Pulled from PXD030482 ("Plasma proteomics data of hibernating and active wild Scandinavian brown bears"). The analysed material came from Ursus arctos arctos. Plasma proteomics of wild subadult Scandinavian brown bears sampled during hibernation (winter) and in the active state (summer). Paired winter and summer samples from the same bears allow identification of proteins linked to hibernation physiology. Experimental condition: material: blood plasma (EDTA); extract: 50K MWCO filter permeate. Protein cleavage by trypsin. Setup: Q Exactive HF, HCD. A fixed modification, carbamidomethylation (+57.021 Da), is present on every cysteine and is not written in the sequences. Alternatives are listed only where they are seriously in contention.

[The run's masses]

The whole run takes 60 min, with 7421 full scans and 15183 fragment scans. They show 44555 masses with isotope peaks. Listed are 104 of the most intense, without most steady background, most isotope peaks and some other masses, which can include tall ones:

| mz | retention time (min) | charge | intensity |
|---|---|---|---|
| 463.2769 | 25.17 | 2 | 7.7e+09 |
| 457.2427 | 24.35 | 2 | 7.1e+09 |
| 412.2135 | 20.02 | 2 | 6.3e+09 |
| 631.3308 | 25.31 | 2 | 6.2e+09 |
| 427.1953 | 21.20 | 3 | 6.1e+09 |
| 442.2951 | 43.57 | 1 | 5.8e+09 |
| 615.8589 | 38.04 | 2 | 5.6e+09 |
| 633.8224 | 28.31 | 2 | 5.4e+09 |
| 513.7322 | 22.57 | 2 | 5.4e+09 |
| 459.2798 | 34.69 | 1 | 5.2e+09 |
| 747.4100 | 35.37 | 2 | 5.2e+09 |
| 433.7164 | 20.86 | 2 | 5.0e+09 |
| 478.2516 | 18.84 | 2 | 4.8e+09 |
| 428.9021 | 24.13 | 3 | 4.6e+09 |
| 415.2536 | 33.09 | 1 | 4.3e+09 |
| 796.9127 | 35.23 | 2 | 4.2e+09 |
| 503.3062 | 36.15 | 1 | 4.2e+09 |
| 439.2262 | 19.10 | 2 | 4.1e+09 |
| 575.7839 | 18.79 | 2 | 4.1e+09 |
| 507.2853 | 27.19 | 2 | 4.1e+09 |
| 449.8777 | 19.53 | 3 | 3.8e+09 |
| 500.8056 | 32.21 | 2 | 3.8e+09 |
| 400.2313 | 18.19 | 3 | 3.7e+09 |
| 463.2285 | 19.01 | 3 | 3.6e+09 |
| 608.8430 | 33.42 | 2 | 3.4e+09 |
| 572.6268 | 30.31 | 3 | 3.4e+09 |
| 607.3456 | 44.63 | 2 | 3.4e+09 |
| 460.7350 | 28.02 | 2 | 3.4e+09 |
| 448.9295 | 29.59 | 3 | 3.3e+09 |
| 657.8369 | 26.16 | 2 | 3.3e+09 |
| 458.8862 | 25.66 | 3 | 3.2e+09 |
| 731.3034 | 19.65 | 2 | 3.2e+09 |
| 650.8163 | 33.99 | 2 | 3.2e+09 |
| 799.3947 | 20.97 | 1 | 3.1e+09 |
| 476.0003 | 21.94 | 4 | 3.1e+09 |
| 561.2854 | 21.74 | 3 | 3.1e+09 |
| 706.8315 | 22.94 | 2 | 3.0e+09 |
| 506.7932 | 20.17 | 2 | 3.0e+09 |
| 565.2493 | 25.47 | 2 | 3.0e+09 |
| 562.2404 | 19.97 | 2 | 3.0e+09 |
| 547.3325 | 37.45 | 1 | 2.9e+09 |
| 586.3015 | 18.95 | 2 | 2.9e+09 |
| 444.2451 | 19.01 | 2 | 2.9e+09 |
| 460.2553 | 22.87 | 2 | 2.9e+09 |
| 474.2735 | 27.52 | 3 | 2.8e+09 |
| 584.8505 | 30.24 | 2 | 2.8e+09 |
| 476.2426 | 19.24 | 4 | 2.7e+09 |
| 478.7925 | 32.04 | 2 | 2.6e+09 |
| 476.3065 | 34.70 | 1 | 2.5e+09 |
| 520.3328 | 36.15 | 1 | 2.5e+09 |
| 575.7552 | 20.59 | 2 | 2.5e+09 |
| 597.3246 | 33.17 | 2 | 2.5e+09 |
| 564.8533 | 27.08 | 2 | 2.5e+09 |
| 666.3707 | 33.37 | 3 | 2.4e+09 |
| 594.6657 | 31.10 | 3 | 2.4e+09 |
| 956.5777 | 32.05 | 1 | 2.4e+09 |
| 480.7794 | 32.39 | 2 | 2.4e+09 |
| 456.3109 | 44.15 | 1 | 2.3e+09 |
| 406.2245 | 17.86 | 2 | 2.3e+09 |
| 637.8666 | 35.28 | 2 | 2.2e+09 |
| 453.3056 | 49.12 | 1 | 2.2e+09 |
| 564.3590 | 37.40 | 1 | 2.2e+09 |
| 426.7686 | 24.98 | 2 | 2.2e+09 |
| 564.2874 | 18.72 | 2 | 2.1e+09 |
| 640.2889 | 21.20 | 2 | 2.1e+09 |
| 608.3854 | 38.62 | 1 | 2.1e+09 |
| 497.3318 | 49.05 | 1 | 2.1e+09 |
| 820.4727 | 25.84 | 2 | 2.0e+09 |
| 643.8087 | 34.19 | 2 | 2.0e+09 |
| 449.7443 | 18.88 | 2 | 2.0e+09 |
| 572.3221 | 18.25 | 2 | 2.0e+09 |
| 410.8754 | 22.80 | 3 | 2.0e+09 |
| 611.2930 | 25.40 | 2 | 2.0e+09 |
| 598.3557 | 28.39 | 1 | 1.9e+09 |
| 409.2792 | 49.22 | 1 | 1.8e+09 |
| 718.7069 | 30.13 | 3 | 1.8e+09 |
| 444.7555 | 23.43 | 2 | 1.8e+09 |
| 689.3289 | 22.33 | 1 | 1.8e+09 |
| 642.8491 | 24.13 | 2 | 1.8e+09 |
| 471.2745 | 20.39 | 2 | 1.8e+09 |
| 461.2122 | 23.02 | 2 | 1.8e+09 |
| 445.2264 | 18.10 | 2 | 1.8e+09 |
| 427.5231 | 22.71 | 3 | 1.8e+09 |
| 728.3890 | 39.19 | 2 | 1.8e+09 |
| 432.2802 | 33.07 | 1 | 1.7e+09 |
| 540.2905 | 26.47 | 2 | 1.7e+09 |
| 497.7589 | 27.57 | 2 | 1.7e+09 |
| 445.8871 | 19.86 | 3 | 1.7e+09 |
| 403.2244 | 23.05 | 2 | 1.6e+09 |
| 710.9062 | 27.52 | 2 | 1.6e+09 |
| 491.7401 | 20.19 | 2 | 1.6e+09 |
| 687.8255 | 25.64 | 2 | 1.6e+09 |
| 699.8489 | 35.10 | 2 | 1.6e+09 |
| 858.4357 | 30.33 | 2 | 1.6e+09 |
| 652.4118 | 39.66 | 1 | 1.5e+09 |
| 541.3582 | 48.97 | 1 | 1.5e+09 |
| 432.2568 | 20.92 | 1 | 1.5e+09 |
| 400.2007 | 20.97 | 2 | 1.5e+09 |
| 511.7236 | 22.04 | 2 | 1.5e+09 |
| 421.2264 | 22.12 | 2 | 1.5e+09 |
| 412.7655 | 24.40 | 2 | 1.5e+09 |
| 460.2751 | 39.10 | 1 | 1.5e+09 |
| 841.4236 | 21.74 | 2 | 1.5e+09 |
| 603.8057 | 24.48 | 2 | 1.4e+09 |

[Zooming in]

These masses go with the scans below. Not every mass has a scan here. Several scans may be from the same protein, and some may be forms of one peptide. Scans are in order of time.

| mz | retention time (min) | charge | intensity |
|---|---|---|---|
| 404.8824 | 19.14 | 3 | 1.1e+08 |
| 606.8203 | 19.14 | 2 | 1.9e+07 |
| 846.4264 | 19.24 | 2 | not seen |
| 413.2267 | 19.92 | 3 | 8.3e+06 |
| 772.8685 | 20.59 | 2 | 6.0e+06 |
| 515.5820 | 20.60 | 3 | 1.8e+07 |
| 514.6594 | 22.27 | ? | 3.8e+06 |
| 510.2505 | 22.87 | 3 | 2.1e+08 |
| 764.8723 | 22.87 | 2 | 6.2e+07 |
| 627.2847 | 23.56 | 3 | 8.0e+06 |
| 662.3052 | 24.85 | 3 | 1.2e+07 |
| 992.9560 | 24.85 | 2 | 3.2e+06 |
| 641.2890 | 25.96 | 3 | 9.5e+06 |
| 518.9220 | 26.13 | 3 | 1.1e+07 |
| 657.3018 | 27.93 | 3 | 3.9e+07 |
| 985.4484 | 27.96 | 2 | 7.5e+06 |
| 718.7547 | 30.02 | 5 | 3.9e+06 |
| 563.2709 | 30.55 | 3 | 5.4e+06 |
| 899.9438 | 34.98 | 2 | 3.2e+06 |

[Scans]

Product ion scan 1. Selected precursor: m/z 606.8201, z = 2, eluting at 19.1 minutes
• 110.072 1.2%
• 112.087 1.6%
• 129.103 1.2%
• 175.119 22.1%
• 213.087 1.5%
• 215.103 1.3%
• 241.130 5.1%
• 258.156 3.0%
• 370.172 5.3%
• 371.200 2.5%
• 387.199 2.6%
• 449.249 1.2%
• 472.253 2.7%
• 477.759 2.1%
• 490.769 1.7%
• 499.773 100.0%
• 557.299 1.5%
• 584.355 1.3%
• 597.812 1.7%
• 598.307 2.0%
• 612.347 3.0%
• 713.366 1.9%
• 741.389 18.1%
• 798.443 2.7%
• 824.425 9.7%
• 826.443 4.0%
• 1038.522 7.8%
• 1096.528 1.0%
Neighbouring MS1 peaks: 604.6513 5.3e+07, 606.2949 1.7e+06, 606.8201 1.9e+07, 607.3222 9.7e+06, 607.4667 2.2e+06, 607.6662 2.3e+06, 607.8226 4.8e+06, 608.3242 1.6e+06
Sequence: VN[Deamidated]TRPSGIPDR [very strong, 99%]
Protein: Ig-like domain-containing protein (A0A452QA44, Ursus americanus)
Fragment matches:
• 110.072 1.2% n/a
• 112.087 1.6% imm R-17
• 129.103 1.2% n/a
• 175.119 22.1% y1
• 213.087 1.5% internal PD
• 215.103 1.3% b2
• 241.130 5.1% n/a
• 258.156 3.0% internal TR
• 370.172 5.3% y3-17
• 371.200 2.5% y7^2+
• 387.199 2.6% y3
• 449.249 1.2% y8^2+
• 472.253 2.7% b4
• 477.759 2.1% n/a
• 490.769 1.7% y9-18^2+
• 499.773 100.0% y9^2+
• 557.299 1.5% y5
• 584.355 1.3% n/a
• 597.812 1.7% precursor-18^2+
• 598.307 2.0% precursor-17^2+
• 612.347 3.0% n/a
• 713.366 1.9% n/a
• 741.389 18.1% y7
• 798.443 2.7% a8
• 824.425 9.7% n/a
• 826.443 4.0% b8
• 1038.522 7.8% b10
• 1096.528 1.0% n/a

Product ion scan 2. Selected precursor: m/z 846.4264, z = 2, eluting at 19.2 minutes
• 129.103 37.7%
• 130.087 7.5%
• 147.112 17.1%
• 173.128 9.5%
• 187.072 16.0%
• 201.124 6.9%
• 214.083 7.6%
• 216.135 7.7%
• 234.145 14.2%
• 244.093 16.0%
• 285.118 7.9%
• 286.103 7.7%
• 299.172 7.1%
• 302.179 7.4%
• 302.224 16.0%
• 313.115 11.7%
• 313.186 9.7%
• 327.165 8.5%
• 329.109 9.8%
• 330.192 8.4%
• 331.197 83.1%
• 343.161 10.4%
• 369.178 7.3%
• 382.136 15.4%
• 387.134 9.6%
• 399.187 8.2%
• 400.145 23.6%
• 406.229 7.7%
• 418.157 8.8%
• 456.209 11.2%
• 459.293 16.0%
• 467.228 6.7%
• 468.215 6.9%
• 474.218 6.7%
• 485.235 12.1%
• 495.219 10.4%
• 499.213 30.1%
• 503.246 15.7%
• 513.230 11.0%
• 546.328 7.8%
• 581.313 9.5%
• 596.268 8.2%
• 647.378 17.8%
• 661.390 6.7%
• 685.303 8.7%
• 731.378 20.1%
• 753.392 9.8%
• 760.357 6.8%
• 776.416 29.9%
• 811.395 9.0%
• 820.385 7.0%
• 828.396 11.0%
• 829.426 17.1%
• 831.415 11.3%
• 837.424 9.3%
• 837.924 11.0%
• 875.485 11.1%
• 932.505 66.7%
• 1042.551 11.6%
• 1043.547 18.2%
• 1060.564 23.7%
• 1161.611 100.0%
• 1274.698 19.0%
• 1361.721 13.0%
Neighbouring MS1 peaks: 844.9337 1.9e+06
Sequence: ADGSSITQGVETSKPSK [moderate, 75%]; anything else [very weak, 25%]
Fragment matches:
• 129.103 37.7% y1-18
• 130.087 7.5% y1-17
• 147.112 17.1% y1
• 173.128 9.5% internal SI-28
• 187.072 16.0% b2
• 201.124 6.9% internal SI
• 214.083 7.6% n/a
• 216.135 7.7% y2-18
• 234.145 14.2% y2
• 244.093 16.0% b3
• 285.118 7.9% n/a
• 286.103 7.7% n/a
• 299.172 7.1% n/a
• 302.179 7.4% n/a
• 302.224 16.0% n/a
• 313.115 11.7% b4-18
• 313.186 9.7% y3-18
• 327.165 8.5% n/a
• 329.109 9.8% n/a
• 330.192 8.4% n/a
• 331.197 83.1% y3
• 343.161 10.4% n/a
• 369.178 7.3% n/a
• 382.136 15.4% n/a
• 387.134 9.6% n/a
• 399.187 8.2% n/a
• 400.145 23.6% b5-18
• 406.229 7.7% n/a
• 418.157 8.8% b5
• 456.209 11.2% n/a
• 459.293 16.0% y4
• 467.228 6.7% n/a
• 468.215 6.9% n/a
• 474.218 6.7% n/a
• 485.235 12.1% n/a
• 495.219 10.4% n/a
• 499.213 30.1% n/a
• 503.246 15.7% n/a
• 513.230 11.0% b6-18
• 546.328 7.8% y5
• 581.313 9.5% y11^2+
• 596.268 8.2% n/a
• 647.378 17.8% y6
• 661.390 6.7% n/a
• 685.303 8.7% n/a
• 731.378 20.1% n/a
• 753.392 9.8% y15^2+
• 760.357 6.8% n/a
• 776.416 29.9% y7
• 811.395 9.0% n/a
• 820.385 7.0% n/a
• 828.396 11.0% n/a
• 829.426 17.1% n/a
• 831.415 11.3% n/a
• 837.424 9.3% precursor-18^2+
• 837.924 11.0% precursor-18^2+ iso1
• 875.485 11.1% y8
• 932.505 66.7% y9
• 1042.551 11.6% y10-18
• 1043.547 18.2% y10-17
• 1060.564 23.7% y10
• 1161.611 100.0% y11
• 1274.698 19.0% y12
• 1361.721 13.0% y13

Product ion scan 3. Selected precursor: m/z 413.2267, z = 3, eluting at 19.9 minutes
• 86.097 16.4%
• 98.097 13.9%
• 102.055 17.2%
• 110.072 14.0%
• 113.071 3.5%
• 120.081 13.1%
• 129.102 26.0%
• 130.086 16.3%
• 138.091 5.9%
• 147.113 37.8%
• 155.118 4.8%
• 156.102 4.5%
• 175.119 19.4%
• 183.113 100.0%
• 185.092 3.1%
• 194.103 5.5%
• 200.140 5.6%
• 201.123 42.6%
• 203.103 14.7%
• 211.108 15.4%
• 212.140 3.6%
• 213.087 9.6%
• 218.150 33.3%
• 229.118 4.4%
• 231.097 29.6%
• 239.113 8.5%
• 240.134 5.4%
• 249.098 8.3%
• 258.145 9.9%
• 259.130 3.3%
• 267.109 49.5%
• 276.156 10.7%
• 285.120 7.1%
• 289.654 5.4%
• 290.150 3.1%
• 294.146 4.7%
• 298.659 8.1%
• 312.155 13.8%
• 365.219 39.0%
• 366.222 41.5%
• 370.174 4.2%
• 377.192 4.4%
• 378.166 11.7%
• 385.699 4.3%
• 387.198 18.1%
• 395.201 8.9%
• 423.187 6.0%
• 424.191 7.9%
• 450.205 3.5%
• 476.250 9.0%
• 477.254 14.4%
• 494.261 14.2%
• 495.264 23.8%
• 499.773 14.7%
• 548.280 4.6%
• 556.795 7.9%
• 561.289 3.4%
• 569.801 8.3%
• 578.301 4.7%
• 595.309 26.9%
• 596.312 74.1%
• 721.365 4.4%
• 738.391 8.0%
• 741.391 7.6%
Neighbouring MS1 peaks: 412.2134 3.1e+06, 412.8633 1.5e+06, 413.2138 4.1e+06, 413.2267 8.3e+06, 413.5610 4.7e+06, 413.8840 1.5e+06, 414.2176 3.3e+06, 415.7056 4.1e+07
Sequence: [Delta:H(2)C(2)]-VNTRPSGIPDR [very weak, 30%]; anything else [moderate, 70%]
Protein: Ig-like domain-containing protein (A0A452QA44, Ursus americanus), if the peptide is right
Fragment matches:
• 86.097 16.4% imm L/I
• 98.097 13.9% a1
• 102.055 17.2% n/a
• 110.072 14.0% n/a
• 113.071 3.5% n/a
• 120.081 13.1% n/a
• 129.102 26.0% n/a
• 130.086 16.3% n/a
• 138.091 5.9% n/a
• 147.113 37.8% n/a
• 155.118 4.8% n/a
• 156.102 4.5% n/a
• 175.119 19.4% y1
• 183.113 100.0% n/a
• 185.092 3.1% n/a
• 194.103 5.5% y3^2+
• 200.140 5.6% n/a
• 201.123 42.6% n/a
• 203.103 14.7% n/a
• 211.108 15.4% n/a
• 212.140 3.6% a2
• 213.087 9.6% n/a
• 218.150 33.3% n/a
• 229.118 4.4% n/a
• 231.097 29.6% n/a
• 239.113 8.5% n/a
• 240.134 5.4% b2
• 249.098 8.3% n/a
• 258.145 9.9% n/a
• 259.130 3.3% n/a
• 267.109 49.5% n/a
• 276.156 10.7% n/a
• 285.120 7.1% n/a
• 289.654 5.4% n/a
• 290.150 3.1% n/a
• 294.146 4.7% n/a
• 298.659 8.1% n/a
• 312.155 13.8% n/a
• 365.219 39.0% n/a
• 366.222 41.5% n/a
• 370.174 4.2% y3-17
• 377.192 4.4% n/a
• 378.166 11.7% n/a
• 385.699 4.3% n/a
• 387.198 18.1% y3
• 395.201 8.9% n/a
• 423.187 6.0% n/a
• 424.191 7.9% n/a
• 450.205 3.5% n/a
• 476.250 9.0% n/a
• 477.254 14.4% n/a
• 494.261 14.2% n/a
• 495.264 23.8% n/a
• 499.773 14.7% y9^2+
• 548.280 4.6% y10-17^2+
• 556.795 7.9% y10^2+
• 561.289 3.4% n/a
• 569.801 8.3% n/a
• 578.301 4.7% n/a
• 595.309 26.9% n/a
• 596.312 74.1% n/a
• 721.365 4.4% b7-17
• 738.391 8.0% b7
• 741.391 7.6% y7

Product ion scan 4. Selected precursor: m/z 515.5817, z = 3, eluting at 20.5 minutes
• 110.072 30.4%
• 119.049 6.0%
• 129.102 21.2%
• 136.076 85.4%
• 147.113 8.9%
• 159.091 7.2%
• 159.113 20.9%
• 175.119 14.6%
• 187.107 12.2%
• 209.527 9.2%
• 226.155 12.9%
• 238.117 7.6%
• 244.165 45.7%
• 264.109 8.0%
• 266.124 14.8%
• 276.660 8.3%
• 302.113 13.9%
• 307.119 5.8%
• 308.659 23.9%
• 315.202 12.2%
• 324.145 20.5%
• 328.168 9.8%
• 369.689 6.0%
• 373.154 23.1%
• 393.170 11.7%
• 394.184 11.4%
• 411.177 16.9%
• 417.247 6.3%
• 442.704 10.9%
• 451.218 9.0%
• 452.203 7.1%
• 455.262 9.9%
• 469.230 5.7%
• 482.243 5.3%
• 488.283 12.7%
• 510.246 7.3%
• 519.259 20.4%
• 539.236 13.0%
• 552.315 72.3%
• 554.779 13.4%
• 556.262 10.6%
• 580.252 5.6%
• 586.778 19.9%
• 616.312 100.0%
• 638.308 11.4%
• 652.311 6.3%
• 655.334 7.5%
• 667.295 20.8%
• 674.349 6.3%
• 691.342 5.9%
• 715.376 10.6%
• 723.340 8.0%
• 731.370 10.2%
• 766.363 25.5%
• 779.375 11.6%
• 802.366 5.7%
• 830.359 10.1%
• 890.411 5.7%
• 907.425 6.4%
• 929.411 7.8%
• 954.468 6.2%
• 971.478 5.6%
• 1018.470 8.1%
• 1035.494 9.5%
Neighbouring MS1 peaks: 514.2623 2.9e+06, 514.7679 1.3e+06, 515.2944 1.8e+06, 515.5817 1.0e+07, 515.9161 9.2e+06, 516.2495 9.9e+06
Sequence: VSWHQQYPGM[Oxidation]APK [very strong, 99%]
Protein: Ig-like domain-containing protein (A0A452QA44, Ursus americanus)
Fragment matches:
• 110.072 30.4% imm H
• 119.049 6.0% n/a
• 129.102 21.2% y1-18
• 136.076 85.4% imm Y
• 147.113 8.9% y1
• 159.091 7.2% imm W
• 159.113 20.9% a2
• 175.119 14.6% n/a
• 187.107 12.2% b2
• 209.527 9.2% n/a
• 226.155 12.9% y2-18
• 238.117 7.6% n/a
• 244.165 45.7% y2
• 264.109 8.0% n/a
• 266.124 14.8% internal HQ
• 276.660 8.3% y6-64^2+
• 302.113 13.9% n/a
• 307.119 5.8% n/a
• 308.659 23.9% y6^2+
• 315.202 12.2% y3
• 324.145 20.5% internal WH
• 328.168 9.8% n/a
• 369.689 6.0% n/a
• 373.154 23.1% internal PGM[Oxidation]A
• 393.170 11.7% n/a
• 394.184 11.4% internal HQQ
• 411.177 16.9% internal SWH
• 417.247 6.3% n/a
• 442.704 10.9% n/a
• 451.218 9.0% n/a
• 452.203 7.1% internal WHQ
• 455.262 9.9% y5-64
• 469.230 5.7% n/a
• 482.243 5.3% n/a
• 488.283 12.7% n/a
• 510.246 7.3% b4
• 519.259 20.4% y5
• 539.236 13.0% internal SWHQ
• 552.315 72.3% y6-64
• 554.779 13.4% y10-64^2+
• 556.262 10.6% n/a
• 580.252 5.6% n/a
• 586.778 19.9% y10^2+
• 616.312 100.0% y6
• 638.308 11.4% b5
• 652.311 6.3% n/a
• 655.334 7.5% n/a
• 667.295 20.8% n/a
• 674.349 6.3% n/a
• 691.342 5.9% n/a
• 715.376 10.6% y7-64
• 723.340 8.0% y12^2+
• 731.370 10.2% n/a
• 766.363 25.5% b6
• 779.375 11.6% y7
• 802.366 5.7% n/a
• 830.359 10.1% n/a
• 890.411 5.7% y8-17
• 907.425 6.4% y8
• 929.411 7.8% n/a
• 954.468 6.2% n/a
• 971.478 5.6% n/a
• 1018.470 8.1% y9-17
• 1035.494 9.5% y9

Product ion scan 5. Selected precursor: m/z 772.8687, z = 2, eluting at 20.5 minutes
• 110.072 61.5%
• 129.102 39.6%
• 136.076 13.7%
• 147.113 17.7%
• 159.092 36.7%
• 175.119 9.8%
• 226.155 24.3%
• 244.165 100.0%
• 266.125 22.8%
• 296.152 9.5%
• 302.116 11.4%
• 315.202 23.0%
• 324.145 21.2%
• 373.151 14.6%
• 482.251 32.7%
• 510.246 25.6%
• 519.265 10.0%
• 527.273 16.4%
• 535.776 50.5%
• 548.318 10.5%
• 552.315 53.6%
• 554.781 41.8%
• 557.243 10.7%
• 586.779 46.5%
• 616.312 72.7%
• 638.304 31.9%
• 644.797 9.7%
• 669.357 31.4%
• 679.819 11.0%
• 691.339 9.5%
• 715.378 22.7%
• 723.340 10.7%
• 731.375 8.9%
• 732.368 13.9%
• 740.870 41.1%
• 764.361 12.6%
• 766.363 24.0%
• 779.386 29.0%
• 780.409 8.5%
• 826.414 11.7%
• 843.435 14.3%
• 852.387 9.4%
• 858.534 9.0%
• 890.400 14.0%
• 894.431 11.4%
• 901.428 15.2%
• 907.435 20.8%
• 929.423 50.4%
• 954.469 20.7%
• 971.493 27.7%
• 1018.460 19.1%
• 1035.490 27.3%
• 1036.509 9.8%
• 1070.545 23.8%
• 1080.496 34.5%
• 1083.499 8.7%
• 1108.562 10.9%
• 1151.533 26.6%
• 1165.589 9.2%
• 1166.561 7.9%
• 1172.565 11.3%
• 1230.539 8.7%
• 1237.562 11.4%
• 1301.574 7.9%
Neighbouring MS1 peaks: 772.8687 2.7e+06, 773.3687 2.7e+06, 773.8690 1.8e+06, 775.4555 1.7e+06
Same neutral mass as scan 4, at another charge and at about the same time. Recurring here: scan 4's y2, y3, y5, y6, y8, y9, y10^2+ and y12^2+.
Sequence: VSWHQQYPGM[Oxidation]APK [very strong, 99%]
Protein: Ig-like domain-containing protein (A0A452QA44, Ursus americanus)
Fragment matches:
• 110.072 61.5% imm H
• 129.102 39.6% y1-18
• 136.076 13.7% imm Y
• 147.113 17.7% y1
• 159.092 36.7% imm W
• 175.119 9.8% n/a
• 226.155 24.3% y2-18
• 244.165 100.0% y2
• 266.125 22.8% internal HQ
• 296.152 9.5% internal WH-28
• 302.116 11.4% internal PGM[Oxidation]
• 315.202 23.0% y3
• 324.145 21.2% internal WH
• 373.151 14.6% internal PGM[Oxidation]A
• 482.251 32.7% a4
• 510.246 25.6% b4
• 519.265 10.0% y5
• 527.273 16.4% n/a
• 535.776 50.5% n/a
• 548.318 10.5% n/a
• 552.315 53.6% y6-64
• 554.781 41.8% y10-64^2+
• 557.243 10.7% internal HQQY
• 586.779 46.5% y10^2+
• 616.312 72.7% y6
• 638.304 31.9% b5
• 644.797 9.7% n/a
• 669.357 31.4% n/a
• 679.819 11.0% y11^2+
• 691.339 9.5% y12-64^2+
• 715.378 22.7% y7-64
• 723.340 10.7% y12^2+
• 731.375 8.9% n/a
• 732.368 13.9% n/a
• 740.870 41.1% precursor-64^2+
• 764.361 12.6% precursor-17^2+
• 766.363 24.0% b6
• 779.386 29.0% n/a
• 780.409 8.5% n/a
• 826.414 11.7% n/a
• 843.435 14.3% y8-64
• 852.387 9.4% n/a
• 858.534 9.0% n/a
• 890.400 14.0% y8-17
• 894.431 11.4% n/a
• 901.428 15.2% a7
• 907.435 20.8% y8
• 929.423 50.4% b7
• 954.469 20.7% n/a
• 971.493 27.7% y9-64
• 1018.460 19.1% y9-17
• 1035.490 27.3% y9
• 1036.509 9.8% n/a
• 1070.545 23.8% n/a
• 1080.496 34.5% n/a
• 1083.499 8.7% b9
• 1108.562 10.9% n/a
• 1151.533 26.6% n/a
• 1165.589 9.2% n/a
• 1166.561 7.9% n/a
• 1172.565 11.3% n/a
• 1230.539 8.7% b10
• 1237.562 11.4% n/a
• 1301.574 7.9% b11

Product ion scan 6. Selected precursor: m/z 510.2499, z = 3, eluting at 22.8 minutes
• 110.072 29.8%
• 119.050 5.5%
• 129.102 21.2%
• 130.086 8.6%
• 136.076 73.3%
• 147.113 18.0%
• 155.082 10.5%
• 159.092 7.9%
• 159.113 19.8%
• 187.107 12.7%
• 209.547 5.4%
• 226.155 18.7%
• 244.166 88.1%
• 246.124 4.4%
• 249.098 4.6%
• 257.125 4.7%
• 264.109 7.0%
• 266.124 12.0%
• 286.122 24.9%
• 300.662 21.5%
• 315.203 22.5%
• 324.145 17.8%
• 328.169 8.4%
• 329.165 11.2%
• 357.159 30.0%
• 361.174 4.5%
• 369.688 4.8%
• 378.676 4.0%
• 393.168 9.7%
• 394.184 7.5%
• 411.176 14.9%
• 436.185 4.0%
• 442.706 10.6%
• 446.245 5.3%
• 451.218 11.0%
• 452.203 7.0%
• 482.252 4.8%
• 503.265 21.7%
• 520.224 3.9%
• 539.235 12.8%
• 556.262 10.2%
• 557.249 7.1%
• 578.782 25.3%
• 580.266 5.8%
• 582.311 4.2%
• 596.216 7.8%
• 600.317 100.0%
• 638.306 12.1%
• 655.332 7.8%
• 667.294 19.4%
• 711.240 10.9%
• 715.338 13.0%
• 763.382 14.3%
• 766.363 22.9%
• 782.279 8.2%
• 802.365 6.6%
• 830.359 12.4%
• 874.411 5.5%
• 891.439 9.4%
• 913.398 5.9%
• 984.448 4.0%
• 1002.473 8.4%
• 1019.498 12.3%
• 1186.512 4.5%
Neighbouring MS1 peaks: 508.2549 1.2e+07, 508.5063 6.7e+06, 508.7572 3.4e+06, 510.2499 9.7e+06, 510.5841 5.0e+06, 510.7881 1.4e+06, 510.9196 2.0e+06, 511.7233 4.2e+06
Against scan 5, this peptide measures about 15.99 Da lighter. Shared peaks include scan 5's b5, b6, y1, y2 and y3. Moved by the same mass, divided by the ion's charge: scan 5's y5 to 503.265, y6 to 600.317, y8 to 891.439, y9 to 1019.498, y10^2+ to 578.782.
Sequence: VSWHQQYPGMAPK [very strong, 99%]
Protein: Ig-like domain-containing protein (A0A452QA44, Ursus americanus)
Fragment matches:
• 110.072 29.8% imm H
• 119.050 5.5% n/a
• 129.102 21.2% y1-18
• 130.086 8.6% y1-17
• 136.076 73.3% imm Y
• 147.113 18.0% y1
• 155.082 10.5% internal PG
• 159.092 7.9% imm W
• 159.113 19.8% a2
• 187.107 12.7% b2
• 209.547 5.4% n/a
• 226.155 18.7% y2-18
• 244.166 88.1% y2
• 246.124 4.4% n/a
• 249.098 4.6% n/a
• 257.125 4.7% internal QQ
• 264.109 7.0% n/a
• 266.124 12.0% internal HQ
• 286.122 24.9% internal PGM
• 300.662 21.5% y6^2+
• 315.203 22.5% y3
• 324.145 17.8% internal WH
• 328.169 8.4% n/a
• 329.165 11.2% n/a
• 357.159 30.0% internal PGMA
• 361.174 4.5% n/a
• 369.688 4.8% n/a
• 378.676 4.0% n/a
• 393.168 9.7% internal SWH-18
• 394.184 7.5% internal HQQ
• 411.176 14.9% internal SWH
• 436.185 4.0% n/a
• 442.706 10.6% n/a
• 446.245 5.3% y4
• 451.218 11.0% n/a
• 452.203 7.0% internal WHQ
• 482.252 4.8% n/a
• 503.265 21.7% y5
• 520.224 3.9% n/a
• 539.235 12.8% internal SWHQ
• 556.262 10.2% n/a
• 557.249 7.1% internal HQQY
• 578.782 25.3% y10^2+
• 580.266 5.8% internal WHQQ
• 582.311 4.2% n/a
• 596.216 7.8% n/a
• 600.317 100.0% y6
• 638.306 12.1% b5
• 655.332 7.8% n/a
• 667.294 19.4% n/a
• 711.240 10.9% n/a
• 715.338 13.0% y12^2+
• 763.382 14.3% y7
• 766.363 22.9% b6
• 782.279 8.2% n/a
• 802.365 6.6% n/a
• 830.359 12.4% n/a
• 874.411 5.5% y8-17
• 891.439 9.4% y8
• 913.398 5.9% n/a
• 984.448 4.0% n/a
• 1002.473 8.4% y9-17
• 1019.498 12.3% y9
• 1186.512 4.5% n/a

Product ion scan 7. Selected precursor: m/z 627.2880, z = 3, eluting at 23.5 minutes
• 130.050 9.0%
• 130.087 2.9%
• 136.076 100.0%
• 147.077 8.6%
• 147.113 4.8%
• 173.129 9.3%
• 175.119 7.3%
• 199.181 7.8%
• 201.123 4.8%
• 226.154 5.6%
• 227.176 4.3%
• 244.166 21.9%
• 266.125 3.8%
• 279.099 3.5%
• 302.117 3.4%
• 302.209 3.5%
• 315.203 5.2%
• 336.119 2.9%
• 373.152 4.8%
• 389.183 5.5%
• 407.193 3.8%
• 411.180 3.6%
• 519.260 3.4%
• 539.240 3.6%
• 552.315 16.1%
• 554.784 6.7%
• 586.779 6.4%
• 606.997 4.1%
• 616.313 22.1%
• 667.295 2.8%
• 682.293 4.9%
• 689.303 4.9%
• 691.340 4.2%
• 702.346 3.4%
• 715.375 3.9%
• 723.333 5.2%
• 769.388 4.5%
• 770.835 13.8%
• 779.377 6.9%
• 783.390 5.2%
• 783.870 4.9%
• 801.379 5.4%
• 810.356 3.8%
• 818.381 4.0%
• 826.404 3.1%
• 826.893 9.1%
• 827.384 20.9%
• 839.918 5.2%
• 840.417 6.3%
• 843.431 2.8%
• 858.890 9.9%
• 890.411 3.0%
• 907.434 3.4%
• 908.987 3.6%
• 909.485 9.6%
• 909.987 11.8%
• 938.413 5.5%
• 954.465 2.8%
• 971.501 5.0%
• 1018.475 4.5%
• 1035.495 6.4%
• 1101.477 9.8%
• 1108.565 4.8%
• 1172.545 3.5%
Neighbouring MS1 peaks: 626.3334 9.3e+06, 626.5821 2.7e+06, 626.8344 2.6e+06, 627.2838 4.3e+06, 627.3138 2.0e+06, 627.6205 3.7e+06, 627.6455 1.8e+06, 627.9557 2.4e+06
Compared with scan 4, the neutral mass is about 335.12 Da heavier. The peaks in common include scan 4's y3, y5, y6, y7, y8, y9, y10^2+ and y12^2+. Moved by the same mass: that scan's b6 to 1101.477 (b9 here).
Sequence: YN[Deamidated]GVSWHQQYPGM[Oxidation]APK [moderate, 70%]; YN[Deamidated]GVSWHQQYP[Oxidation]GMAPK [very weak, 25%]
The site of the modification is ambiguous.
Protein: a variant or close relative of Ig-like domain-containing protein (A0A452QA44, Ursus americanus)
Fragment matches for the leading candidate:
• 130.050 9.0% n/a
• 130.087 2.9% y1-17
• 136.076 100.0% imm Y
• 147.077 8.6% n/a
• 147.113 4.8% y1
• 173.129 9.3% n/a
• 175.119 7.3% n/a
• 199.181 7.8% n/a
• 201.123 4.8% n/a
• 226.154 5.6% y2-18
• 227.176 4.3% n/a
• 244.166 21.9% y2
• 266.125 3.8% internal HQ
• 279.099 3.5% b2
• 302.117 3.4% internal PGM[Oxidation]
• 302.209 3.5% n/a
• 315.203 5.2% y3
• 336.119 2.9% b3
• 373.152 4.8% internal PGM[Oxidation]A
• 389.183 5.5% internal QYP
• 407.193 3.8% n/a
• 411.180 3.6% internal SWH
• 519.260 3.4% y5
• 539.240 3.6% internal SWHQ
• 552.315 16.1% y6-64
• 554.784 6.7% y10-64^2+
• 586.779 6.4% y10^2+
• 606.997 4.1% n/a
• 616.313 22.1% y6
• 667.295 2.8% n/a
• 682.293 4.9% n/a
• 689.303 4.9% n/a
• 691.340 4.2% y12-64^2+
• 702.346 3.4% n/a
• 715.375 3.9% y7-64
• 723.333 5.2% y12^2+
• 769.388 4.5% n/a
• 770.835 13.8% n/a
• 779.377 6.9% y7
• 783.390 5.2% n/a
• 783.870 4.9% n/a
• 801.379 5.4% y14^2+
• 810.356 3.8% n/a
• 818.381 4.0% n/a
• 826.404 3.1% n/a
• 826.893 9.1% y15-64^2+
• 827.384 20.9% n/a
• 839.918 5.2% n/a
• 840.417 6.3% n/a
• 843.431 2.8% y8-64
• 858.890 9.9% y15^2+
• 890.411 3.0% y8-17
• 907.434 3.4% y8
• 908.987 3.6% n/a
• 909.485 9.6% n/a
• 909.987 11.8% n/a
• 938.413 5.5% n/a
• 954.465 2.8% n/a
• 971.501 5.0% y9-64
• 1018.475 4.5% y9-17
• 1035.495 6.4% y9
• 1101.477 9.8% b9
• 1108.565 4.8% n/a
• 1172.545 3.5% y10

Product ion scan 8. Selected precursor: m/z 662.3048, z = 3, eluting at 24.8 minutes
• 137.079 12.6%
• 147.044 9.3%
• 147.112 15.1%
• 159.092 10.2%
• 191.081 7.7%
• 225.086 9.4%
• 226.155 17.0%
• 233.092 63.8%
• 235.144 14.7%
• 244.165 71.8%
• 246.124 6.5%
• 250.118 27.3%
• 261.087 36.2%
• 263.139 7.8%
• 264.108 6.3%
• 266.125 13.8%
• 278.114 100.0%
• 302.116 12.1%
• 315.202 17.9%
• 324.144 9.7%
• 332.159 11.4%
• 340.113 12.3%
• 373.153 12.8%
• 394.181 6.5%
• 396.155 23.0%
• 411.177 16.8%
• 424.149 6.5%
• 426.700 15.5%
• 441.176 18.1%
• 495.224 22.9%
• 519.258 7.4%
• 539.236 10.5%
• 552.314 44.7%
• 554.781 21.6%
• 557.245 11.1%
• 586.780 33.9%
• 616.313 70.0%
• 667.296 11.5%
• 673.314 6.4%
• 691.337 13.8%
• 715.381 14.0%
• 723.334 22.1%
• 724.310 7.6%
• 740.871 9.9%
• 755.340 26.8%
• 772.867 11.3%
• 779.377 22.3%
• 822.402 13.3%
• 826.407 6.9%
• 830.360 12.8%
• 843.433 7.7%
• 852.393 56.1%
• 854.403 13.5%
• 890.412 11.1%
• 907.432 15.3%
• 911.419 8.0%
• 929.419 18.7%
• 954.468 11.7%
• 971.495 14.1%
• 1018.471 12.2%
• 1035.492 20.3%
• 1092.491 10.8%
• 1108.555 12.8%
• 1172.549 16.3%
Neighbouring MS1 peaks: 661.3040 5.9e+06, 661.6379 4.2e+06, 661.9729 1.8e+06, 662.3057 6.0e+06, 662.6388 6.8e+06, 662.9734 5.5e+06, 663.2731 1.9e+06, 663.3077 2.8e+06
Against scan 4, the neutral mass is about 440.17 Da heavier. Recurring here: that scan's y3, y5, y6, y7, y8, y9, y10^2+ and y12^2+.
Sequence: YNYVSWHQQYPGM[Oxidation]APK [very strong, 99%]
Protein: a variant or close relative of Ig-like domain-containing protein (A0A452QA44, Ursus americanus)
Fragment matches:
• 137.079 12.6% n/a
• 147.044 9.3% n/a
• 147.112 15.1% y1
• 159.092 10.2% imm W
• 191.081 7.7% n/a
• 225.086 9.4% n/a
• 226.155 17.0% y2-18
• 233.092 63.8% n/a
• 235.144 14.7% internal YV-28
• 244.165 71.8% y2
• 246.124 6.5% n/a
• 250.118 27.3% a2
• 261.087 36.2% b2-17
• 263.139 7.8% internal YV
• 264.108 6.3% n/a
• 266.125 13.8% internal HQ
• 278.114 100.0% b2
• 302.116 12.1% internal PGM[Oxidation]
• 315.202 17.9% y3
• 324.144 9.7% internal WH
• 332.159 11.4% n/a
• 340.113 12.3% n/a
• 373.153 12.8% internal PGM[Oxidation]A
• 394.181 6.5% internal HQQ
• 396.155 23.0% n/a
• 411.177 16.8% internal SWH
• 424.149 6.5% b3-17
• 426.700 15.5% n/a
• 441.176 18.1% b3
• 495.224 22.9% n/a
• 519.258 7.4% y5
• 539.236 10.5% internal SWHQ
• 552.314 44.7% y6-64
• 554.781 21.6% y10-64^2+
• 557.245 11.1% internal HQQY
• 586.780 33.9% y10^2+
• 616.313 70.0% y6
• 667.296 11.5% n/a
• 673.314 6.4% n/a
• 691.337 13.8% y12-64^2+
• 715.381 14.0% y7-64
• 723.334 22.1% y12^2+
• 724.310 7.6% n/a
• 740.871 9.9% y13-64^2+
• 755.340 26.8% n/a
• 772.867 11.3% y13^2+
• 779.377 22.3% y7
• 822.402 13.3% y14-64^2+
• 826.407 6.9% n/a
• 830.360 12.8% n/a
• 843.433 7.7% y8-64
• 852.393 56.1% n/a
• 854.403 13.5% y14^2+
• 890.412 11.1% y8-17
• 907.432 15.3% y8
• 911.419 8.0% y15^2+
• 929.419 18.7% n/a
• 954.468 11.7% n/a
• 971.495 14.1% y9-64
• 1018.471 12.2% y9-17
• 1035.492 20.3% y9
• 1092.491 10.8% n/a
• 1108.555 12.8% y10-64
• 1172.549 16.3% y10

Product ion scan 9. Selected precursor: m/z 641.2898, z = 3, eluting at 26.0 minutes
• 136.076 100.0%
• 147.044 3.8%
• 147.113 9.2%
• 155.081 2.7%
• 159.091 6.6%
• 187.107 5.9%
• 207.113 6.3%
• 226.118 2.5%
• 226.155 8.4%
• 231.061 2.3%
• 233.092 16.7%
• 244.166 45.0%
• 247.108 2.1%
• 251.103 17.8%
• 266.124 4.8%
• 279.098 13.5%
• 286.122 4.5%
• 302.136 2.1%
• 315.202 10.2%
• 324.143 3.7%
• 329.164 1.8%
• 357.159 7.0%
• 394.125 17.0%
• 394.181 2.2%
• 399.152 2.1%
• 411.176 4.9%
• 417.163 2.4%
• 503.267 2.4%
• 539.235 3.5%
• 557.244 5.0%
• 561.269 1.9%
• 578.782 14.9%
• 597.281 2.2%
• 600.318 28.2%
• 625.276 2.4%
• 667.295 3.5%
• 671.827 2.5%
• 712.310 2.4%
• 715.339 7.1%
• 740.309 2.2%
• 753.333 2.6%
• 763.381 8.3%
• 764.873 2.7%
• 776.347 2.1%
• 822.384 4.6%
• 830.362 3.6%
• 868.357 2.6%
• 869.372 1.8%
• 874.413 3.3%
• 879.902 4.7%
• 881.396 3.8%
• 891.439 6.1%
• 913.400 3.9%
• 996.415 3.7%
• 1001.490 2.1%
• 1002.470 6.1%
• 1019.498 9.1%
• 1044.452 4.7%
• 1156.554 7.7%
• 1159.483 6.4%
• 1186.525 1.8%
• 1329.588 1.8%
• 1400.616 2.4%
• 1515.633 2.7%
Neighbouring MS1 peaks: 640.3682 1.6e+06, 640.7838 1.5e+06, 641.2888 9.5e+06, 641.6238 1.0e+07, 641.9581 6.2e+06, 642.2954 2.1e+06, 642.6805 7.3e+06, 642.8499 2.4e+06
Compared with scan 6, the neutral mass is about 393.12 Da heavier. Recurring here: scan 6's y3, y5, y6, y7, y8, y9, y10^2+ and y12^2+. Moved by the same mass: that scan's b6 to 1159.483 (b9 here).
Sequence: YN[Deamidated]DVSWHQQYPGMAPK [very strong, 99%]
Protein: Ig-like domain-containing protein (A0A452QA44, Ursus americanus)
Fragment matches:
• 136.076 100.0% imm Y
• 147.044 3.8% n/a
• 147.113 9.2% y1
• 155.081 2.7% internal PG
• 159.091 6.6% imm W
• 187.107 5.9% internal VS
• 207.113 6.3% n/a
• 226.118 2.5% n/a
• 226.155 8.4% y2-18
• 231.061 2.3% internal N[Deamidated]D
• 233.092 16.7% n/a
• 244.166 45.0% y2
• 247.108 2.1% n/a
• 251.103 17.8% a2
• 266.124 4.8% internal HQ
• 279.098 13.5% b2
• 286.122 4.5% internal PGM
• 302.136 2.1% internal DVS
• 315.202 10.2% y3
• 324.143 3.7% internal WH
• 329.164 1.8% n/a
• 357.159 7.0% internal PGMA
• 394.125 17.0% b3
• 394.181 2.2% internal HQQ
• 399.152 2.1% n/a
• 411.176 4.9% internal SWH
• 417.163 2.4% internal N[Deamidated]DVS
• 503.267 2.4% y5
• 539.235 3.5% internal SWHQ
• 557.244 5.0% internal HQQY
• 561.269 1.9% n/a
• 578.782 14.9% y10^2+
• 597.281 2.2% n/a
• 600.318 28.2% y6
• 625.276 2.4% n/a
• 667.295 3.5% n/a
• 671.827 2.5% y11^2+
• 712.310 2.4% n/a
• 715.339 7.1% y12^2+
• 740.309 2.2% n/a
• 753.333 2.6% n/a
• 763.381 8.3% y7
• 764.873 2.7% y13^2+
• 776.347 2.1% n/a
• 822.384 4.6% y14^2+
• 830.362 3.6% n/a
• 868.357 2.6% n/a
• 869.372 1.8% n/a
• 874.413 3.3% y8-17
• 879.902 4.7% y15^2+
• 881.396 3.8% n/a
• 891.439 6.1% y8
• 913.400 3.9% n/a
• 996.415 3.7% n/a
• 1001.490 2.1% n/a
• 1002.470 6.1% y9-17
• 1019.498 9.1% y9
• 1044.452 4.7% n/a
• 1156.554 7.7% y10
• 1159.483 6.4% b9
• 1186.525 1.8% n/a
• 1329.588 1.8% n/a
• 1400.616 2.4% n/a
• 1515.633 2.7% n/a

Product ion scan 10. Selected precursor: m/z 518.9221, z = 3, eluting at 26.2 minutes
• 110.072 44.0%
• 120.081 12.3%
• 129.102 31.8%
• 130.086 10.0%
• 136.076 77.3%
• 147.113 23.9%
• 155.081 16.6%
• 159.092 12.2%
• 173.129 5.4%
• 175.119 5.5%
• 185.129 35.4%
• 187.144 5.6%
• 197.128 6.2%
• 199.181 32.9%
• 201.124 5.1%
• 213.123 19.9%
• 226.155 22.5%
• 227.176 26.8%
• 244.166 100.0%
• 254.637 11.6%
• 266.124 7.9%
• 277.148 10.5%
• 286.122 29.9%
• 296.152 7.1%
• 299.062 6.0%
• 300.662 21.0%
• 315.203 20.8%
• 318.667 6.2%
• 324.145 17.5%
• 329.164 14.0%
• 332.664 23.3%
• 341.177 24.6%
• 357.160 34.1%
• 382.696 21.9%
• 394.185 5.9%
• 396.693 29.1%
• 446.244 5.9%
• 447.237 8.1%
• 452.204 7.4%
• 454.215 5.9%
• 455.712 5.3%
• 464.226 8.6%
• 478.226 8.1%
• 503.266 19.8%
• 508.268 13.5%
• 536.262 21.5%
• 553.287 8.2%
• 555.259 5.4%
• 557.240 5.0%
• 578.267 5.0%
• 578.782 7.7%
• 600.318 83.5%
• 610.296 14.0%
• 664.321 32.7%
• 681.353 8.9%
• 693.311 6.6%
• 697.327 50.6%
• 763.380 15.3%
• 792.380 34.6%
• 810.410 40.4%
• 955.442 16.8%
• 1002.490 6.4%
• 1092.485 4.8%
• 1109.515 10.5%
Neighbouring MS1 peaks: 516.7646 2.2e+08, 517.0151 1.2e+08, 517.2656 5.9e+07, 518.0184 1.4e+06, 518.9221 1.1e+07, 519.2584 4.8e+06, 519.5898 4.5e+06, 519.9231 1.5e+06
Relative to scan 6, the neutral mass is about 26.02 Da heavier. Recurring here: that scan's y2, y3, y4, y5, y6, y6^2+, y7 and y10^2+. Shifted by that mass: that scan's b2 to 213.123, b5 to 664.321, b6 to 792.380.
Sequence: [Delta:H(2)C(2)]-VSWHQQYPGMAPK [strong, 85%]; anything else [very weak, 15%]
Protein: Ig-like domain-containing protein (A0A452QA44, Ursus americanus)
Fragment matches:
• 110.072 44.0% imm H
• 120.081 12.3% n/a
• 129.102 31.8% y1-18
• 130.086 10.0% y1-17
• 136.076 77.3% imm Y
• 147.113 23.9% y1
• 155.081 16.6% internal PG
• 159.092 12.2% imm W
• 173.129 5.4% n/a
• 175.119 5.5% n/a
• 185.129 35.4% a2
• 187.144 5.6% n/a
• 197.128 6.2% n/a
• 199.181 32.9% n/a
• 201.124 5.1% n/a
• 213.123 19.9% b2
• 226.155 22.5% y2-18
• 227.176 26.8% n/a
• 244.166 100.0% y2
• 254.637 11.6% n/a
• 266.124 7.9% internal HQ
• 277.148 10.5% n/a
• 286.122 29.9% internal PGM
• 296.152 7.1% internal WH-28
• 299.062 6.0% n/a
• 300.662 21.0% y6^2+
• 315.203 20.8% y3
• 318.667 6.2% n/a
• 324.145 17.5% internal WH
• 329.164 14.0% n/a
• 332.664 23.3% b5^2+
• 341.177 24.6% n/a
• 357.160 34.1% internal PGMA
• 382.696 21.9% n/a
• 394.185 5.9% internal HQQ
• 396.693 29.1% b6^2+
• 446.244 5.9% y4
• 447.237 8.1% n/a
• 452.204 7.4% internal WHQ
• 454.215 5.9% internal PGMAP
• 455.712 5.3% n/a
• 464.226 8.6% n/a
• 478.226 8.1% b7^2+
• 503.266 19.8% y5
• 508.268 13.5% a4
• 536.262 21.5% b4
• 553.287 8.2% n/a
• 555.259 5.4% b9^2+
• 557.240 5.0% n/a
• 578.267 5.0% n/a
• 578.782 7.7% y10^2+
• 600.318 83.5% y6
• 610.296 14.0% n/a
• 664.321 32.7% b5
• 681.353 8.9% n/a
• 693.311 6.6% n/a
• 697.327 50.6% n/a
• 763.380 15.3% y7
• 792.380 34.6% b6
• 810.410 40.4% n/a
• 955.442 16.8% b7
• 1002.490 6.4% n/a
• 1092.485 4.8% b9-17
• 1109.515 10.5% b9

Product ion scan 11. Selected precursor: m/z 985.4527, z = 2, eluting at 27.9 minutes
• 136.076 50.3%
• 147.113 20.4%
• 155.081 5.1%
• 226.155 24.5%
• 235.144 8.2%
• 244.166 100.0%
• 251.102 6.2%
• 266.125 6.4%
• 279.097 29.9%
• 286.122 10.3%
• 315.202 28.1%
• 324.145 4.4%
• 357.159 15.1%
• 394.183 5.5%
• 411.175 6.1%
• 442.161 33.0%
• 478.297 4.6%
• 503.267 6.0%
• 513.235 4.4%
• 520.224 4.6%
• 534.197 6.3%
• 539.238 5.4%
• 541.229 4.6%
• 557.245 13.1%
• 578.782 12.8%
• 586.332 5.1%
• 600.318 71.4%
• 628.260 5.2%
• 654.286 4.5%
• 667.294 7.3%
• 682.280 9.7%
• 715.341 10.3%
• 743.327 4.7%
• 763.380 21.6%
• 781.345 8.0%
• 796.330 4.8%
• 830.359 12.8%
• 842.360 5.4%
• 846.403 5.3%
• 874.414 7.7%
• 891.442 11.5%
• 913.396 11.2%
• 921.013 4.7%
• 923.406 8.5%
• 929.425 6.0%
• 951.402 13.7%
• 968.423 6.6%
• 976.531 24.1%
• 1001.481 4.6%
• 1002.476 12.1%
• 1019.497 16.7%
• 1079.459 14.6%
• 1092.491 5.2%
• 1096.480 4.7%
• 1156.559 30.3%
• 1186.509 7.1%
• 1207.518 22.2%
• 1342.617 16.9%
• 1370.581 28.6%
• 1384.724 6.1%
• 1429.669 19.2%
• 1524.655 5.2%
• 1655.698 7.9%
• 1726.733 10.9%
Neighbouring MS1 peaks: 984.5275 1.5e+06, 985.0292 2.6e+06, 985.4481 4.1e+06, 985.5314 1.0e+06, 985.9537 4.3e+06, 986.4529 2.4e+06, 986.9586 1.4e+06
Relative to scan 8, this peptide measures about 15.00 Da lighter. The peaks in common include that scan's y1, y2 and y3.
Sequence: YN[Deamidated]YVSWHQQYPGMAPK [very strong, 98%]
Protein: a variant or close relative of Ig-like domain-containing protein (A0A452QA44, Ursus americanus)
Fragment matches:
• 136.076 50.3% imm Y
• 147.113 20.4% y1
• 155.081 5.1% internal PG
• 226.155 24.5% y2-18
• 235.144 8.2% n/a
• 244.166 100.0% y2
• 251.102 6.2% a2
• 266.125 6.4% internal HQ
• 279.097 29.9% b2
• 286.122 10.3% internal PGM
• 315.202 28.1% y3
• 324.145 4.4% internal WH
• 357.159 15.1% internal PGMA
• 394.183 5.5% internal HQQ
• 411.175 6.1% internal SWH
• 442.161 33.0% b3
• 478.297 4.6% n/a
• 503.267 6.0% y5
• 513.235 4.4% a4
• 520.224 4.6% n/a
• 534.197 6.3% n/a
• 539.238 5.4% internal SWHQ
• 541.229 4.6% b4
• 557.245 13.1% internal HQQY
• 578.782 12.8% y10^2+
• 586.332 5.1% n/a
• 600.318 71.4% y6
• 628.260 5.2% b5
• 654.286 4.5% n/a
• 667.294 7.3% n/a
• 682.280 9.7% n/a
• 715.341 10.3% y12^2+
• 743.327 4.7% n/a
• 763.380 21.6% y7
• 781.345 8.0% n/a
• 796.330 4.8% b6-18
• 830.359 12.8% n/a
• 842.360 5.4% n/a
• 846.403 5.3% y14^2+
• 874.414 7.7% y8-17
• 891.442 11.5% y8
• 913.396 11.2% n/a
• 921.013 4.7% n/a
• 923.406 8.5% a7
• 929.425 6.0% n/a
• 951.402 13.7% b7
• 968.423 6.6% n/a
• 976.531 24.1% n/a
• 1001.481 4.6% n/a
• 1002.476 12.1% y9-17
• 1019.497 16.7% y9
• 1079.459 14.6% b8
• 1092.491 5.2% n/a
• 1096.480 4.7% n/a
• 1156.559 30.3% y10
• 1186.509 7.1% n/a
• 1207.518 22.2% b9
• 1342.617 16.9% n/a
• 1370.581 28.6% b10
• 1384.724 6.1% n/a
• 1429.669 19.2% y12
• 1524.655 5.2% b12
• 1655.698 7.9% b13
• 1726.733 10.9% b14

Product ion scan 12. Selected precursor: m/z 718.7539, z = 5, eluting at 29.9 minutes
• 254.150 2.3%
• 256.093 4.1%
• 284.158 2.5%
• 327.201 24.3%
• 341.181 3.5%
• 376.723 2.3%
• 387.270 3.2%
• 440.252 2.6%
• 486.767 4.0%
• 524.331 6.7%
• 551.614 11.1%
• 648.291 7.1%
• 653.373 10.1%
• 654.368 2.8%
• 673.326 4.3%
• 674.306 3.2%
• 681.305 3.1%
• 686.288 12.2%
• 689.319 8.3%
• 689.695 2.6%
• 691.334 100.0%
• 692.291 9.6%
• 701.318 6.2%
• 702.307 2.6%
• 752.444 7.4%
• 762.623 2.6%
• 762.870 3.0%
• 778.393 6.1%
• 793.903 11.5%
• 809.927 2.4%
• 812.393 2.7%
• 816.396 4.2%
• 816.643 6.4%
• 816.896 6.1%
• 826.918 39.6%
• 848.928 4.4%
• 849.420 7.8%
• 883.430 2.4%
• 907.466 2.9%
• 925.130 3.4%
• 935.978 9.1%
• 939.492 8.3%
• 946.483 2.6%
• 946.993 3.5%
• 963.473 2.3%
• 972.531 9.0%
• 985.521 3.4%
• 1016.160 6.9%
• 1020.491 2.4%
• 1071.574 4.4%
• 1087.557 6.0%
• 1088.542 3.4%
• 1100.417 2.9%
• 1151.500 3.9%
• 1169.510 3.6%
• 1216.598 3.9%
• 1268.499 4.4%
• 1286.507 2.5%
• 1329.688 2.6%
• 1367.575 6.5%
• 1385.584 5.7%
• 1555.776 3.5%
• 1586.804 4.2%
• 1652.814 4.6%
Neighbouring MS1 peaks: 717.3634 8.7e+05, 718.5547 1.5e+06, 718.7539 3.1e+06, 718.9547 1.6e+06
Sequence: no confident match
Part of the spectrum fits: SPVGVQPILNEHTFCAGLSK [z=3] - b3 at 284.158, b4 at 341.181, b5 at 440.252, y8 at 883.430, y9 at 1020.491, y14 at 1586.804

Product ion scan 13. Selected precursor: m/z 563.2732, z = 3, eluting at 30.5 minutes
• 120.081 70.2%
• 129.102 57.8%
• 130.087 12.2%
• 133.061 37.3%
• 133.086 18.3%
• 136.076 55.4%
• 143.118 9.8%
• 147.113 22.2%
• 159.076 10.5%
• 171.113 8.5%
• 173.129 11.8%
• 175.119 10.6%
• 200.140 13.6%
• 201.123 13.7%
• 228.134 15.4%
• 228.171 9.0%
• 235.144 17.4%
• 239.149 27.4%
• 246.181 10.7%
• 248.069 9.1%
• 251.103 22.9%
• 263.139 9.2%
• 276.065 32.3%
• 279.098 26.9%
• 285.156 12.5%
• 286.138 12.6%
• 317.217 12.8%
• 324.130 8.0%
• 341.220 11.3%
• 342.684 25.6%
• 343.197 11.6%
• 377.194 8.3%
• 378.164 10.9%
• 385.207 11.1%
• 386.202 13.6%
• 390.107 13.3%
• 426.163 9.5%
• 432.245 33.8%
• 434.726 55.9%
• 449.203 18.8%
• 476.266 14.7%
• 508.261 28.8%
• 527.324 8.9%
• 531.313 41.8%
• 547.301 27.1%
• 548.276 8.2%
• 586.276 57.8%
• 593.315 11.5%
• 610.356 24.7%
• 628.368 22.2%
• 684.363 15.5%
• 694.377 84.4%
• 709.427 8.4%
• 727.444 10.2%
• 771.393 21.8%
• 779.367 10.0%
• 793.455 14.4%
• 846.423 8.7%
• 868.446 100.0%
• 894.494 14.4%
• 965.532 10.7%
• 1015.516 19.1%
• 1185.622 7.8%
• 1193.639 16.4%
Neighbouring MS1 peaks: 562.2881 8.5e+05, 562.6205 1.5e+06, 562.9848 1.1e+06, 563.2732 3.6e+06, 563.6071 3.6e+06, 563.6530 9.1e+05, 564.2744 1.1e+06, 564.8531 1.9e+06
Sequence: DCNLGLFPSHAVMAR [very strong, 99%]
Protein: Inhibitor of carbonic anhydrase isoform X1 (LOC103678998, A0A384DI55, Ursus maritimus)
Fragment matches:
• 120.081 70.2% imm F
• 129.102 57.8% n/a
• 130.087 12.2% n/a
• 133.061 37.3% n/a
• 133.086 18.3% n/a
• 136.076 55.4% n/a
• 143.118 9.8% n/a
• 147.113 22.2% n/a
• 159.076 10.5% n/a
• 171.113 8.5% n/a
• 173.129 11.8% n/a
• 175.119 10.6% y1
• 200.140 13.6% n/a
• 201.123 13.7% n/a
• 228.134 15.4% n/a
• 228.171 9.0% n/a
• 235.144 17.4% n/a
• 239.149 27.4% n/a
• 246.181 10.7% n/a
• 248.069 9.1% a2
• 251.103 22.9% n/a
• 263.139 9.2% n/a
• 276.065 32.3% b2
• 279.098 26.9% n/a
• 285.156 12.5% internal NLG
• 286.138 12.6% n/a
• 317.217 12.8% n/a
• 324.130 8.0% n/a
• 341.220 11.3% n/a
• 342.684 25.6% y6^2+
• 343.197 11.6% n/a
• 377.194 8.3% y3
• 378.164 10.9% n/a
• 385.207 11.1% n/a
• 386.202 13.6% y7^2+
• 390.107 13.3% b3
• 426.163 9.5% n/a
• 432.245 33.8% n/a
• 434.726 55.9% y8^2+
• 449.203 18.8% n/a
• 476.266 14.7% y4
• 508.261 28.8% y9^2+
• 527.324 8.9% n/a
• 531.313 41.8% n/a
• 547.301 27.1% y5
• 548.276 8.2% n/a
• 586.276 57.8% n/a
• 593.315 11.5% y11^2+
• 610.356 24.7% n/a
• 628.368 22.2% n/a
• 684.363 15.5% y6
• 694.377 84.4% n/a
• 709.427 8.4% n/a
• 727.444 10.2% n/a
• 771.393 21.8% y7
• 779.367 10.0% n/a
• 793.455 14.4% n/a
• 846.423 8.7% n/a
• 868.446 100.0% y8
• 894.494 14.4% n/a
• 965.532 10.7% n/a
• 1015.516 19.1% y9
• 1185.622 7.8% y11
• 1193.639 16.4% n/a

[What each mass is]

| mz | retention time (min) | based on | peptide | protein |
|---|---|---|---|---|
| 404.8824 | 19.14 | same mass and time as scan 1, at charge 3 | VN[Deamidated]TRPSGIPDR | Ig-like domain-containing protein (A0A452QA44) |
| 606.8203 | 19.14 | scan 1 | VN[Deamidated]TRPSGIPDR | Ig-like domain-containing protein (A0A452QA44) |
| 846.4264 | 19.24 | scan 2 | ADGSSITQGVETSKPSK (uncertain) | - |
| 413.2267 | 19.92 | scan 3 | [Delta:H(2)C(2)]-VNTRPSGIPDR (only a guess) | Ig-like domain-containing protein (A0A452QA44), if the peptide is right |
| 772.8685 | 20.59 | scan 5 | VSWHQQYPGM[Oxidation]APK | Ig-like domain-containing protein (A0A452QA44) |
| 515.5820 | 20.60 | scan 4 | VSWHQQYPGM[Oxidation]APK | Ig-like domain-containing protein (A0A452QA44) |
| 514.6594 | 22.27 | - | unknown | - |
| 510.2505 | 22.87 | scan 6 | VSWHQQYPGMAPK | Ig-like domain-containing protein (A0A452QA44) |
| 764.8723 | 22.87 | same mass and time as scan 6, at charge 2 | VSWHQQYPGMAPK | Ig-like domain-containing protein (A0A452QA44) |
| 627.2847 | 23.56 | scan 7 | YN[Deamidated]GVSWHQQYPGM[Oxidation]APK (site uncertain) | a variant or close relative of Ig-like domain-containing protein (A0A452QA44) |
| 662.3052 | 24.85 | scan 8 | YNYVSWHQQYPGM[Oxidation]APK | a variant or close relative of Ig-like domain-containing protein (A0A452QA44) |
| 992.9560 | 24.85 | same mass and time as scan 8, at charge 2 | YNYVSWHQQYPGM[Oxidation]APK | a variant or close relative of Ig-like domain-containing protein (A0A452QA44) |
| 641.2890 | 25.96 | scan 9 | YN[Deamidated]DVSWHQQYPGMAPK | Ig-like domain-containing protein (A0A452QA44) |
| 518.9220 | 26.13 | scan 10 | [Delta:H(2)C(2)]-VSWHQQYPGMAPK | Ig-like domain-containing protein (A0A452QA44) |
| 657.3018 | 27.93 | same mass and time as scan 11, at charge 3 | YN[Deamidated]YVSWHQQYPGMAPK | a variant or close relative of Ig-like domain-containing protein (A0A452QA44) |
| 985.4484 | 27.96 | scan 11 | YN[Deamidated]YVSWHQQYPGMAPK | a variant or close relative of Ig-like domain-containing protein (A0A452QA44) |
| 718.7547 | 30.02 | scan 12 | unknown | - |
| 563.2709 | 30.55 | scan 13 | DCNLGLFPSHAVMAR | Inhibitor of carbonic anhydrase isoform X1 (A0A384DI55) |
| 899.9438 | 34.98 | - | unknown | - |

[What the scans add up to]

- Scans 1, 4, 5, 6, 7, 8, 9, 10 and 11: 5 peptides of Ig-like domain-containing protein (A0A452QA44, Ursus americanus) or of its close relatives. Scan 3 may belong here too.